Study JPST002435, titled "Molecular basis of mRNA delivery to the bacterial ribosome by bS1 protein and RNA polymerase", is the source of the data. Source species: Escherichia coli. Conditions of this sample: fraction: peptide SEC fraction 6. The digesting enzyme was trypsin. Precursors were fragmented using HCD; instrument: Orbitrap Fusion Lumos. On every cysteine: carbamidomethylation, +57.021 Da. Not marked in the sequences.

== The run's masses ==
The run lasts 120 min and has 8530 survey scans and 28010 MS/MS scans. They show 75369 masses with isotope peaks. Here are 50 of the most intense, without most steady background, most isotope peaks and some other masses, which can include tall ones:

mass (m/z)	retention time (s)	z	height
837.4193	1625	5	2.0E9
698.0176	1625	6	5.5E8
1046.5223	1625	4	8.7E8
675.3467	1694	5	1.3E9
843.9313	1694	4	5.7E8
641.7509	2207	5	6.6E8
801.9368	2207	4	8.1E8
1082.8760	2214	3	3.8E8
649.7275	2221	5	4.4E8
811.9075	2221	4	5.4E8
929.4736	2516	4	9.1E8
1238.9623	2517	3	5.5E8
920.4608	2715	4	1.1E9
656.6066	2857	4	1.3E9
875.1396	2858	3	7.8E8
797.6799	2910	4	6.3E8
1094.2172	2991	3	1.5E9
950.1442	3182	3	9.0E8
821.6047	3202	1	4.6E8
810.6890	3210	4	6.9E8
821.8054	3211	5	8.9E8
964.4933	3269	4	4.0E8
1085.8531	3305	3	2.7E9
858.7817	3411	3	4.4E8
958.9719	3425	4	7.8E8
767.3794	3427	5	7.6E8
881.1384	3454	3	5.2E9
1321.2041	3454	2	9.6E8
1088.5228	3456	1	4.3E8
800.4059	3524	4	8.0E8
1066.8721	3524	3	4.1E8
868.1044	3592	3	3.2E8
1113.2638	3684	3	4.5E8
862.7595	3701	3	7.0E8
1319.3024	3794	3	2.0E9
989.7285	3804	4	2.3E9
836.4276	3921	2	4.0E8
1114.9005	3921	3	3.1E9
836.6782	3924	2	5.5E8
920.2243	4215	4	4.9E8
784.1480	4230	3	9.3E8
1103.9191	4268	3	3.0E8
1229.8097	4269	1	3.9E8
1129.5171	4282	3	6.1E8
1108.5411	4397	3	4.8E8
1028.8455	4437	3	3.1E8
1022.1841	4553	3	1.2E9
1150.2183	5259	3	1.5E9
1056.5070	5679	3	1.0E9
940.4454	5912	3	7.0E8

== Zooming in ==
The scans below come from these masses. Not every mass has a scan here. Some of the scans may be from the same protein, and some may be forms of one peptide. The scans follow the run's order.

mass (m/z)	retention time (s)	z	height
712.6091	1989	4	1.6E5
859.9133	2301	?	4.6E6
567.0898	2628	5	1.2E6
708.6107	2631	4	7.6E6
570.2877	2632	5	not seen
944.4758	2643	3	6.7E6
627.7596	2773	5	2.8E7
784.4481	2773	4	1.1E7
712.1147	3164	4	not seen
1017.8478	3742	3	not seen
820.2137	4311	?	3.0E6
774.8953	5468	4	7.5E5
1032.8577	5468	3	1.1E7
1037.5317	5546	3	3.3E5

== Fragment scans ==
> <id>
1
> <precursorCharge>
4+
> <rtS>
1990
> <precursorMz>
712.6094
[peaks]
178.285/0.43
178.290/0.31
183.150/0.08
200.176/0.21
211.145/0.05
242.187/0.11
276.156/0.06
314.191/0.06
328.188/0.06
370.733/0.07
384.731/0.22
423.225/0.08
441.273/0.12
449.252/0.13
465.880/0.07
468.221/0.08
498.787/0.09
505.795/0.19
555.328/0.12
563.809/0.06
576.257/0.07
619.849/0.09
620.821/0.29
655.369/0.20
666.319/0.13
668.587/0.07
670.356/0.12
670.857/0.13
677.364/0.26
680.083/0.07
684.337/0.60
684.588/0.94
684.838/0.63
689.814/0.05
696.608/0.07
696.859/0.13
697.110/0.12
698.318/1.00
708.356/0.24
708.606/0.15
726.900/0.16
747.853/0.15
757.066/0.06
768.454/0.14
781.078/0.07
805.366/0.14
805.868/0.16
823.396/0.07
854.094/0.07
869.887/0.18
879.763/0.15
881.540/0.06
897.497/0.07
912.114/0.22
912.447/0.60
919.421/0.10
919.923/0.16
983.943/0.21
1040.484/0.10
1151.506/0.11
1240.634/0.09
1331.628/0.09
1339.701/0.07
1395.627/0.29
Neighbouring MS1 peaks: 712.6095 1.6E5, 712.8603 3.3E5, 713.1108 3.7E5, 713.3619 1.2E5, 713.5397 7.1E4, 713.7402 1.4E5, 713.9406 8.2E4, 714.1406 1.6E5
Peak assignments: 276.156 y2 +EK; 423.225 y3 +F; 468.221 y7^2; 1151.506 y9 +TD; 576.257 y9^2; 1395.627 y11 +PF; 698.318 y11^2; 465.880 y11^3; 747.853 y12^2 +V; 805.366 y13^2 +D; 869.887 y14^2 +E; 919.421 y15^2 +V; 983.943 y16^2 +E; 1040.484 y17^2 +L; 879.763 y22^3; 912.114 y23^3 +P; 684.337 y23^4; 211.145 b2 +IP; 655.369 b6; 328.188 b6^2; 768.454 b7 +I; 384.731 b7^2; 881.540 b8 +L; 441.273 b8^2; 505.795 b9^2 +E; 555.328 b10^2 +V; 619.849 b11^2 +E; 677.364 b12^2 +D; 726.900 b13^2 +V; 1331.628 y11-64; 666.319 y11-64^2; 183.150 a2; 696.608 precursor-64^4; 708.356 precursor-17^4; 684.588 y23^4 iso1; 684.838 y23^4 iso2; 696.859 precursor-64^4 iso1; 697.110 precursor-64^4 iso2; 708.606 precursor-17^4 iso1; 805.868 y13^2 iso1; 912.447 y23^3 iso1; 919.923 y15^2 iso1
Proposed peptide: IPGIHHILEVEDVPFTDM[+15.9949]HDIFEK - 0.99
From: tRNA sulfurtransferase (thiI, P77718)

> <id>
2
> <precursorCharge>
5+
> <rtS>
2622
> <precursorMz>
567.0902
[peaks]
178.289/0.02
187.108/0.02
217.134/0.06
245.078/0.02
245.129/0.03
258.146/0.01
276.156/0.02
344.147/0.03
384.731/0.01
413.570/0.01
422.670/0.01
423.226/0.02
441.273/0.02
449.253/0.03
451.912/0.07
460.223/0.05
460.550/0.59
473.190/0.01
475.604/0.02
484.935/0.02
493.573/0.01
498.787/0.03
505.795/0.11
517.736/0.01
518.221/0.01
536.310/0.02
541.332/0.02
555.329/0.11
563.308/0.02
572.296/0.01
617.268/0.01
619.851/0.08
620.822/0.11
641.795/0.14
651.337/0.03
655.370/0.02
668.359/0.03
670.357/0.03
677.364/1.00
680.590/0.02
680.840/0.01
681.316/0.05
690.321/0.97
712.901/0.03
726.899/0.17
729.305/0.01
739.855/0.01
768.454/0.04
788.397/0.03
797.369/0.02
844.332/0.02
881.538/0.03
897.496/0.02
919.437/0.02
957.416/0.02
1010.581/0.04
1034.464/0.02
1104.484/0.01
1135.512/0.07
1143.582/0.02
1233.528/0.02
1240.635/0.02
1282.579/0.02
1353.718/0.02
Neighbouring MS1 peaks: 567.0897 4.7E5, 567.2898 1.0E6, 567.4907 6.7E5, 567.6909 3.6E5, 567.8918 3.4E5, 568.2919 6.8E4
Compared with scan 1, this peptide measures about 15.99 Da lighter. Shared peaks include scan 1's b8^2, b9^2, b10^2, b11^2, b12^2, b13^2, y2 and y3. Moved by the same mass, divided by the ion's charge: scan 1's y7^2 to 460.223, y9 to 1135.512, y11^2 to 690.321, y11^3 to 460.550, y12^2 to 739.855.
Peak assignments: 276.156 y2 +EK; 423.226 y3 +F; 536.310 y4 +I; 651.337 y5 +D; 788.397 y6 +H; 919.437 y7 +M; 460.223 y7^2; 1034.464 y8 +D; 517.736 y8^2; 1135.512 y9 +T; 1282.579 y10 +F; 641.795 y10^2; 690.321 y11^2 +P; 460.550 y11^3; 739.855 y12^2 +V; 493.573 y12^3; 797.369 y13^2 +D; 655.370 b6; 768.454 b7 +I; 384.731 b7^2; 881.538 b8 +L; 441.273 b8^2; 1010.581 b9 +E; 505.795 b9^2; 555.329 b10^2 +V; 619.851 b11^2 +E; 413.570 b11^3; 1353.718 b12 +D; 677.364 b12^2; 451.912 b12^3; 726.899 b13^2 +V; 484.935 b13^3; 258.146 y2-18; 681.316 y11-18^2; 668.359 b12-18^2; 217.134 internal PF-28; 245.078 internal ED; 245.129 internal PF; 344.147 internal VED; 473.190 internal EVED; 729.305 internal PFTDMH
Proposed peptide: IPGIHHILEVEDVPFTDMHDIFEK - 0.99
From: tRNA sulfurtransferase (thiI, P77718)

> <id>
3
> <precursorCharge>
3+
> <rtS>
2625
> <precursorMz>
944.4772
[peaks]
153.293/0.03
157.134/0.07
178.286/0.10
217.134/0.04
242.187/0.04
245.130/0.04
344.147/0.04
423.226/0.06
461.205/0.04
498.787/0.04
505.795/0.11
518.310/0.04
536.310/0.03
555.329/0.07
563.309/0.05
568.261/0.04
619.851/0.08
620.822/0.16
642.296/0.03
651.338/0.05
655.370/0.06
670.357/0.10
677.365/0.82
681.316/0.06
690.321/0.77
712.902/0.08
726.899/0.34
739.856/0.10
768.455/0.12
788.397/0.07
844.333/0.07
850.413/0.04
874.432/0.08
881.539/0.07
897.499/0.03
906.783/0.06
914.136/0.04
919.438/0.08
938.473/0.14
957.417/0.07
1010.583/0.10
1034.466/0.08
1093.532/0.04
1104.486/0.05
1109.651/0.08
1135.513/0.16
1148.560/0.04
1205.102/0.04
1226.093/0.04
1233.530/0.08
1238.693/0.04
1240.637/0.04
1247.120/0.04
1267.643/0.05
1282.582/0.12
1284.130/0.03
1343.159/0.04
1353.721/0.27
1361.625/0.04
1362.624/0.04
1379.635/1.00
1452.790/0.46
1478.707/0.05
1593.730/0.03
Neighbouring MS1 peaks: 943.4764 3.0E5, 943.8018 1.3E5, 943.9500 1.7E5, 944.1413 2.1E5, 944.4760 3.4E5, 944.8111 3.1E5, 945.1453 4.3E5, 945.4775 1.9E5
Same neutral mass as scan 2, at another charge and at about the same time. The peaks in common include scan 2's y5, y6, y7, y8, y9, y10, y11^2 and y12^2.
Peak assignments: 423.226 y3 +FEK; 536.310 y4 +I; 651.338 y5 +D; 788.397 y6 +H; 919.438 y7 +M; 1034.466 y8 +D; 1135.513 y9 +T; 568.261 y9^2; 1282.582 y10 +F; 1379.635 y11 +P; 690.321 y11^2; 1478.707 y12 +V; 739.856 y12^2; 1593.730 y13 +D; 1226.093 y20^2; 874.432 y22^3 +GI; 906.783 y23^3 +P; 518.310 b5; 655.370 b6 +H; 768.455 b7 +I; 881.539 b8 +L; 1010.583 b9 +E; 505.795 b9^2; 1109.651 b10 +V; 555.329 b10^2; 1238.693 b11 +E; 619.851 b11^2; 1353.721 b12 +D; 677.365 b12^2; 1452.790 b13 +V; 726.899 b13^2; 1148.560 b20^2; 1205.102 b21^2 +I; 1343.159 b23^2 +FE; 1361.625 y11-18; 681.316 y11-18^2; 938.473 precursor-18^3; 217.134 internal PF-28; 245.130 internal PF; 344.147 internal VED; 461.205 internal PFTD; 1362.624 y11-18 iso1
Proposed peptide: IPGIHHILEVEDVPFTDMHDIFEK - 0.99
From: tRNA sulfurtransferase (thiI, P77718)

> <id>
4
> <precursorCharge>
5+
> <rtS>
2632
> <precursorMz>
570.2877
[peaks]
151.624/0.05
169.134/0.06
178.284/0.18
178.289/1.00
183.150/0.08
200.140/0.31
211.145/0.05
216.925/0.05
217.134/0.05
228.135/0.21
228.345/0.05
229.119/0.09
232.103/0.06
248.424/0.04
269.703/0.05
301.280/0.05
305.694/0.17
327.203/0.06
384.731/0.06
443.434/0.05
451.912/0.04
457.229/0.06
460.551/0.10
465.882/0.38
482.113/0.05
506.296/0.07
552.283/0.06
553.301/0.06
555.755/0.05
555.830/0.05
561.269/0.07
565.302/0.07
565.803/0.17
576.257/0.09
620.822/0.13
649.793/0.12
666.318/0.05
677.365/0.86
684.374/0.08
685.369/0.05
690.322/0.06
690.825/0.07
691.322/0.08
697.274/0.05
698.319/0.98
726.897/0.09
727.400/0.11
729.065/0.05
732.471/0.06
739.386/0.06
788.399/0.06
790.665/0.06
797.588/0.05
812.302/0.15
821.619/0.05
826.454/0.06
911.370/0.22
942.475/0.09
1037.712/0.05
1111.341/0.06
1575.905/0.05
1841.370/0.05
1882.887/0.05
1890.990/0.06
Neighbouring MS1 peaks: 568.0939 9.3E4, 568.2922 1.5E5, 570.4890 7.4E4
The same neutral mass as scan 1, at another charge, but 11 min later. Recurring here: that scan's b2, b7^2, b12^2, b13^2, y9^2, y11^2 and y11^3.
Peak assignments: 788.399 y6; 576.257 y9^2 +TDM[+15.9949]; 649.793 y10^2 +F; 698.319 y11^2 +P; 465.882 y11^3; 211.145 b2 +IP; 384.731 b7^2; 677.365 b12^2; 451.912 b12^3; 726.897 b13^2 +V; 666.318 y11-64^2; 183.150 a2; 727.400 b13^2 iso1
Proposed peptide: IPGIHHILEVEDVPFTDM[+15.9949]HDIFEK - 0.90
From: tRNA sulfurtransferase (thiI, P77718)

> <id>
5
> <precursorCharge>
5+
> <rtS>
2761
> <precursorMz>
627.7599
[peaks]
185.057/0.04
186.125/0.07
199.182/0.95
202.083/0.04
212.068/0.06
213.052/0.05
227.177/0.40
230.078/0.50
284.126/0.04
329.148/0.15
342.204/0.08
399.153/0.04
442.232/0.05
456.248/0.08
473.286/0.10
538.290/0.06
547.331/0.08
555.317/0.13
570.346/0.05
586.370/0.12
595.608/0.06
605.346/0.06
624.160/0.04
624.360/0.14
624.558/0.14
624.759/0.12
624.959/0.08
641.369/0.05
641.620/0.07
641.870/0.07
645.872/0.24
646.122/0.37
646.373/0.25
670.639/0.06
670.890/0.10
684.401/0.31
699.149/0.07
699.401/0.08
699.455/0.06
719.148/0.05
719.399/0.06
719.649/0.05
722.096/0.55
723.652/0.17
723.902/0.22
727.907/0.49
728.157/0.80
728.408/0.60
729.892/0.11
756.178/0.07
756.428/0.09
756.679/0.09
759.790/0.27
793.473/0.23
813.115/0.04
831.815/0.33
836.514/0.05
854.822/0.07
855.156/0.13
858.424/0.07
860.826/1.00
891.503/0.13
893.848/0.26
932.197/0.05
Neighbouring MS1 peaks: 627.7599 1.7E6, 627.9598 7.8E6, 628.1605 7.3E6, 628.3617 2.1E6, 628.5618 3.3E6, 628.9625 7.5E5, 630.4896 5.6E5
Peak assignments: 473.286 y4; 586.370 y5 +I; 699.455 y6 +I; 836.514 y7 +H; 547.331 y9^2 +KE; 729.892 y12^2 +SYD; 891.503 y15^2 +PLI; 684.401 y17^3 +LR; 722.096 y18^3 +I; 759.790 y19^3 +L; 793.473 y20^3 +T; 831.815 y21^3 +D; 860.826 y22^3 +S; 893.848 y23^3 +V; 227.177 b2 +LI; 342.204 b3 +D; 456.248 b4 +N; 555.317 b5 +V; 858.424 b8 +SDT; 538.290 b5-17; 199.182 a2; 624.160 precursor-18^5; 624.360 precursor-17^5; 202.083 internal DN-28; 230.078 internal DN; 329.148 internal DNV; 442.232 internal IDNV; 624.558 precursor-17^5 iso1; 624.759 precursor-17^5 iso2; 624.959 precursor-17^5 iso3
Proposed peptide: LIDNVSDTLILRPLISYDKEHIINLAR - 0.99
From: tRNA sulfurtransferase (thiI, P77718)

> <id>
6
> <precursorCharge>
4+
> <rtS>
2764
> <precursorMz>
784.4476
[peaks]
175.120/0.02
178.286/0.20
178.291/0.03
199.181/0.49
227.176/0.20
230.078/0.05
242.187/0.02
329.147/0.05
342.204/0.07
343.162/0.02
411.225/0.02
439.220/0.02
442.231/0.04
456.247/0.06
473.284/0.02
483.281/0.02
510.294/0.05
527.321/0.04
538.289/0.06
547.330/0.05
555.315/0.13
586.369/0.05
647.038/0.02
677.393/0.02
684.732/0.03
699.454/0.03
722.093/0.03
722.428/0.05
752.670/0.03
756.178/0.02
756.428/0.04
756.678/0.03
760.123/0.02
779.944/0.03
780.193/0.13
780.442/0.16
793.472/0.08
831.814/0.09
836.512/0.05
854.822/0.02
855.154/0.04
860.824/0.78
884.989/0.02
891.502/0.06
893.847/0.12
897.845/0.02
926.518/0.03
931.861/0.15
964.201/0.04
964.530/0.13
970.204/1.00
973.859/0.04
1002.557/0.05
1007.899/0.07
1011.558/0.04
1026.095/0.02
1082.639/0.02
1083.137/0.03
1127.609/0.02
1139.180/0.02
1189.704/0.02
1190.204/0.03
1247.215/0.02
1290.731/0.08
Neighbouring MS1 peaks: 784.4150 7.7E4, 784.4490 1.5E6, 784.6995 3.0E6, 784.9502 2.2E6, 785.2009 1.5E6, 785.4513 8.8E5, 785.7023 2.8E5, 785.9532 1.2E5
Same neutral mass as scan 5, at another charge and at about the same time. The peaks in common include scan 5's y7, y9^2, y15^2, y18^3, y20^3, y21^3, y22^3 and y23^3.
Peak assignments: 175.120 y1 +R; 473.284 y4 +NLA; 586.369 y5 +I; 699.454 y6 +I; 836.512 y7 +H; 483.281 y8^2 +E; 547.330 y9^2 +K; 891.502 y15^2; 1026.095 y17^2 +LR; 1082.639 y18^2 +I; 722.093 y18^3; 1139.180 y19^2 +L; 1189.704 y20^2 +T; 793.472 y20^3; 1247.215 y21^2 +D; 831.814 y21^3; 1290.731 y22^2 +S; 860.824 y22^3; 893.847 y23^3 +V; 931.861 y24^3 +N; 970.204 y25^3 +D; 1007.899 y26^3 +I; 756.178 y26^4; 227.176 b2 +LI; 342.204 b3 +D; 456.247 b4 +N; 555.315 b5 +V; 677.393 b12^2; 439.220 b4-17; 538.289 b5-17; 199.181 a2; 527.321 a5; 779.944 precursor-18^4; 780.193 precursor-17^4; 230.078 internal DN; 329.147 internal DNV; 343.162 internal IDN; 442.231 internal IDNV; 722.428 y18^3 iso1; 756.428 y26^4 iso1; 756.678 y26^4 iso2; 780.442 precursor-17^4 iso1; 1083.137 y18^2 iso1; 1190.204 y20^2 iso1
Proposed peptide: LIDNVSDTLILRPLISYDKEHIINLAR - 0.99
From: tRNA sulfurtransferase (thiI, P77718)

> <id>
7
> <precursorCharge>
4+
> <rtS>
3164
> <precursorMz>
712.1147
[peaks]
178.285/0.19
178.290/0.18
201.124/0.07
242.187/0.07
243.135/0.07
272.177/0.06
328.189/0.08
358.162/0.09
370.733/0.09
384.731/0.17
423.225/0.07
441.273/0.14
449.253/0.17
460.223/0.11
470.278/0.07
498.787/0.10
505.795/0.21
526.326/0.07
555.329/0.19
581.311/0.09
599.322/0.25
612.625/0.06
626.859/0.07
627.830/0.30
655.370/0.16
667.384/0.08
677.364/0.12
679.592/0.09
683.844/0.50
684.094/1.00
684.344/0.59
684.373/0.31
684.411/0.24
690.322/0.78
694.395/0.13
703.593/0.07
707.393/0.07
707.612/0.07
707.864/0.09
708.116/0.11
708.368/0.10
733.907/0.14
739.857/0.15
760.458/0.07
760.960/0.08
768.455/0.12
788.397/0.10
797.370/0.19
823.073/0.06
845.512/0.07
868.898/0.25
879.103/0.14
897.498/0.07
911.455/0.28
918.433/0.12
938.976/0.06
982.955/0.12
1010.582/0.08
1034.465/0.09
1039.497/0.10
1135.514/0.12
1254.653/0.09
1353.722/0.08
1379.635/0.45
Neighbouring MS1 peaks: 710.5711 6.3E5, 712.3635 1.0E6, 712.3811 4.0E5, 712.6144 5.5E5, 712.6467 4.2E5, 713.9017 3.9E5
Against scan 2, this peptide measures about 14.02 Da heavier. Shared peaks include that scan's y3, y6, y7^2, y8, y9, y11^2, y12^2 and y13^2. Shifted by that mass, divided by the ion's charge: scan 2's b11^2 to 626.859, b12^2 to 684.373, b13^2 to 733.907.
Peak assignments: 423.225 y3 +FEK; 788.397 y6 +HDI; 460.223 y7^2 +M; 1034.465 y8 +D; 1135.514 y9 +T; 1379.635 y11 +PF; 690.322 y11^2; 739.857 y12^2 +V; 797.370 y13^2 +D; 868.898 y14^2 +E[+14.0157]; 918.433 y15^2 +V; 612.625 y15^3; 982.955 y16^2 +E; 1039.497 y17^2 +L; 879.103 y22^3; 911.455 y23^3 +P; 683.844 y23^4; 655.370 b6; 328.189 b6^2; 768.455 b7 +I; 384.731 b7^2; 441.273 b8^2 +L; 1010.582 b9 +E; 505.795 b9^2; 555.329 b10^2 +V; 626.859 b11^2 +E[+14.0157]; 684.373 b12^2 +D; 733.907 b13^2 +V; 707.612 precursor-18^4; 707.864 precursor-17^4; 243.135 internal LE; 358.162 internal VE[+14.0157]D; 684.094 y23^4 iso1; 684.344 y23^4 iso2; 708.116 precursor-17^4 iso1; 708.368 precursor-17^4 iso2
Proposed peptide: IPGIHHILEVE[+14.0157]DVPFTDMHDIFEK - 0.90
From: tRNA sulfurtransferase (thiI, P77718)

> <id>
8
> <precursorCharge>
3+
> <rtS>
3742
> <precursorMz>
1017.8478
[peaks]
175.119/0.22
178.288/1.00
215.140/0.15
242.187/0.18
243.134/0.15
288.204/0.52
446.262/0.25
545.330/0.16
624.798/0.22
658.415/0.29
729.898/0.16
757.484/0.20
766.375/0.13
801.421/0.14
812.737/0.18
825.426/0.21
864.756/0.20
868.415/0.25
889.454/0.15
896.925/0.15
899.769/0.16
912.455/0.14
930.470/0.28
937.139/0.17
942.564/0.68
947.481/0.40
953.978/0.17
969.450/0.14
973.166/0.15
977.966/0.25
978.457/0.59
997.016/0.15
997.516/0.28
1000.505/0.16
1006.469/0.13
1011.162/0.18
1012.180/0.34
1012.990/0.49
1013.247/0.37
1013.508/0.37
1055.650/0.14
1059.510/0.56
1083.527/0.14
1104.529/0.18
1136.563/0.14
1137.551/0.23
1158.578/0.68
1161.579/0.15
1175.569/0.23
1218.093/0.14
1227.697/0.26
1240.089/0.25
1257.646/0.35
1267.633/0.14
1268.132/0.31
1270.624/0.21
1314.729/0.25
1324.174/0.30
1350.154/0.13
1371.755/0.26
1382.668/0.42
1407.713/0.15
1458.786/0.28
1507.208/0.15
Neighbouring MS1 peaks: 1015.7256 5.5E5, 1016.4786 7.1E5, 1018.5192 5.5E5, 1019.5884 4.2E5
Peak assignments: 175.119 y1 +R; 288.204 y2 +I; 801.421 y7; 930.470 y8 +E; 1059.510 y9 +E; 1158.578 y10 +V; 1257.646 y11 +V; 937.139 y24^3; 243.134 b2 +IE; 947.481 b16^2; 997.016 b17^2 +V; 1161.579 b20^2 +EEA; 1382.668 b24^2; 912.455 y8-18; 215.140 a2; 1012.180 precursor-17^3; 997.516 b17^2 iso1
Proposed peptide: IEAEEEKFDFSILDKVVEEANNVDIR - 0.90
From: tRNA sulfurtransferase (thiI, P77718)

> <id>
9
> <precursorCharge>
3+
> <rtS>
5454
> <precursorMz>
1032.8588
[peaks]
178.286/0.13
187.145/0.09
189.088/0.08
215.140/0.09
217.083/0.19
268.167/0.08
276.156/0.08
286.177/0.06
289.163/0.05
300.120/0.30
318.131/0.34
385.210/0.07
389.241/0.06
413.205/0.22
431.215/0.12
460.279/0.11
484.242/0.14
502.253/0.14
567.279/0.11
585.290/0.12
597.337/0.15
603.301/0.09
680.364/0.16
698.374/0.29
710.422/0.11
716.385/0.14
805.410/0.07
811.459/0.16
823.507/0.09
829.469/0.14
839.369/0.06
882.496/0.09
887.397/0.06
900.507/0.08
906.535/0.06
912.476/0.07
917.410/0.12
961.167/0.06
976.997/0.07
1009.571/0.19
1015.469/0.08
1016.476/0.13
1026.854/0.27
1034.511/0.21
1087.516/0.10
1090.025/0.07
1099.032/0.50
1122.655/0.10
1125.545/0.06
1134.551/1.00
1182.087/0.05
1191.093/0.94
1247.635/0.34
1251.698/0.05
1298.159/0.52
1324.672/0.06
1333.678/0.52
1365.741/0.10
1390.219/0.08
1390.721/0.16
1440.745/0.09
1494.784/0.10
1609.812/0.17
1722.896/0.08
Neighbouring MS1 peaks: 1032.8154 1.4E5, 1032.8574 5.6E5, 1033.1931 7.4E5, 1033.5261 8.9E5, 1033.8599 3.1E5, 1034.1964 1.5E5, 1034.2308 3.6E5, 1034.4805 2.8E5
Peak assignments: 276.156 y2 +EK; 389.241 y3 +I; 460.279 y4 +A; 597.337 y5 +H; 710.422 y6 +L; 823.507 y7 +I; 1009.571 y9 +GE; 1122.655 y10 +L; 1251.698 y11 +E; 1365.741 y12 +N; 1494.784 y13 +E; 1609.812 y14 +D; 805.410 y14^2; 1722.896 y15 +L; 912.476 y16^2 +T; 976.997 y17^2 +E; 1034.511 y18^2 +D; 1099.032 y19^2 +E; 1134.551 y20^2 +A; 1191.093 y21^2 +L; 1247.635 y22^2 +L; 1298.159 y23^2 +T; 1333.678 y24^2 +A; 1390.219 y25^2 +I; 1440.745 y26^2 +T; 217.083 b2 +SE; 318.131 b3 +T; 431.215 b4 +I; 502.253 b5 +A; 603.301 b6 +T; 716.385 b7 +L; 829.469 b8 +L; 900.507 b9 +A; 1090.025 y19-18^2; 1125.545 y20-18^2; 1182.087 y21-18^2; 1324.672 y24-18^2; 300.120 b3-18; 413.205 b4-18; 484.242 b5-18; 585.290 b6-18; 698.374 b7-18; 811.459 b8-18; 882.496 b9-18; 189.088 a2; 1026.854 precursor-18^3; 187.145 internal TI-28; 215.140 internal TI; 268.167 internal TIA-18; 286.177 internal TIA; 1390.721 y25^2 iso1
Proposed peptide: SETIATLLAEDETLDENELGEILHAIEK - 0.99
From: Polyribonucleotide nucleotidyltransferase (pnp, Q8X9M3)

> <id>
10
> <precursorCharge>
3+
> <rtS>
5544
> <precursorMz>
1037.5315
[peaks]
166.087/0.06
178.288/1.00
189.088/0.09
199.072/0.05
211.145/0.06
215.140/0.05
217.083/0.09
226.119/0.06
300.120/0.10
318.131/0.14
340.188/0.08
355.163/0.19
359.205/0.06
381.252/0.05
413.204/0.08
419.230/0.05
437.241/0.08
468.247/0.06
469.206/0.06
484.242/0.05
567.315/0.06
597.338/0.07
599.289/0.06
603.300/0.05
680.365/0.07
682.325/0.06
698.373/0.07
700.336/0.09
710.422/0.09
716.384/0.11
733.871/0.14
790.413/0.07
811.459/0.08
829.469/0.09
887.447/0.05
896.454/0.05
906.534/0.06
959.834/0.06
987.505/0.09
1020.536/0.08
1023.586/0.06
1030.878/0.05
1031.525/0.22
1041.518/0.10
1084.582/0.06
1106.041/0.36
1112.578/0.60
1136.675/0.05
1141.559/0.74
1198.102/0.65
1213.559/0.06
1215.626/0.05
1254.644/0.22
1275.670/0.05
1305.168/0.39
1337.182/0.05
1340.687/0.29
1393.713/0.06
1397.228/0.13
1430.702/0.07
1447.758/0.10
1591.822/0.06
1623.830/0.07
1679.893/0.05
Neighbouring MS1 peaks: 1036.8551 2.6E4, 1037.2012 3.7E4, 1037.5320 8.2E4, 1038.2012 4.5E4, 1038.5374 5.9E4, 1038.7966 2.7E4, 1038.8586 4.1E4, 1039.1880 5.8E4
Compared with scan 9, the neutral mass is about 14.02 Da heavier. Shared peaks include that scan's b2, b3, b6, b7, b8, y5 and y6. Shifted by that mass, divided by the ion's charge: that scan's y9 to 1023.586, y10 to 1136.675, y14 to 1623.830, y18^2 to 1041.518, y19^2 to 1106.041.
Peak assignments: 597.338 y5; 710.422 y6 +L; 1023.586 y9 +GE[+14.0157]I; 1136.675 y10 +L; 1623.830 y14; 1041.518 y18^2; 1106.041 y19^2 +E; 1141.559 y20^2 +A; 1198.102 y21^2 +L; 1254.644 y22^2 +L; 1305.168 y23^2 +T; 1340.687 y24^2 +A; 1397.228 y25^2 +I; 1447.758 y26^2 +T; 217.083 b2 +SE; 318.131 b3 +T; 603.300 b6 +IAT; 716.384 b7 +L; 829.469 b8 +L; 199.072 b2-18; 300.120 b3-18; 413.204 b4-18; 484.242 b5-18; 698.373 b7-18; 811.459 b8-18; 189.088 a2; 1031.525 precursor-18^3; 215.140 internal TI
Proposed peptide: SETIATLLAEDETLDENELGE[+14.0157]ILHAIEK - 0.85
From: Polyribonucleotide nucleotidyltransferase (pnp, Q8X9M3)

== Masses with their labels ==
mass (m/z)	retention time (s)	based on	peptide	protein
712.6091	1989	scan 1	IPGIHHILEVEDVPFTDM[+15.9949]HDIFEK	thiI
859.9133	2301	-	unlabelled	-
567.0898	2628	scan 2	IPGIHHILEVEDVPFTDMHDIFEK	thiI
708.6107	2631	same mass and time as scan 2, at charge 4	IPGIHHILEVEDVPFTDMHDIFEK	thiI
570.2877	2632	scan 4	IPGIHHILEVEDVPFTDM[+15.9949]HDIFEK	thiI
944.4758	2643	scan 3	IPGIHHILEVEDVPFTDMHDIFEK	thiI
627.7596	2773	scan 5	LIDNVSDTLILRPLISYDKEHIINLAR	thiI
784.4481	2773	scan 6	LIDNVSDTLILRPLISYDKEHIINLAR	thiI
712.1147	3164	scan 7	IPGIHHILEVE[+14.0157]DVPFTDMHDIFEK	thiI
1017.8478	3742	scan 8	IEAEEEKFDFSILDKVVEEANNVDIR	thiI
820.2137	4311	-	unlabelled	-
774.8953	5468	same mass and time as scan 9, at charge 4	SETIATLLAEDETLDENELGEILHAIEK	pnp
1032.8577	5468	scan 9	SETIATLLAEDETLDENELGEILHAIEK	pnp
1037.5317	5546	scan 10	SETIATLLAEDETLDENELGE[+14.0157]ILHAIEK	pnp

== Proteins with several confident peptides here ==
- Scans 1, 2, 3, 4, 5, 6, 7 and 8: 3 peptides of tRNA sulfurtransferase (thiI, P77718). These scans cover residues 70-93, 303-329 and 360-385 of its 482 residues.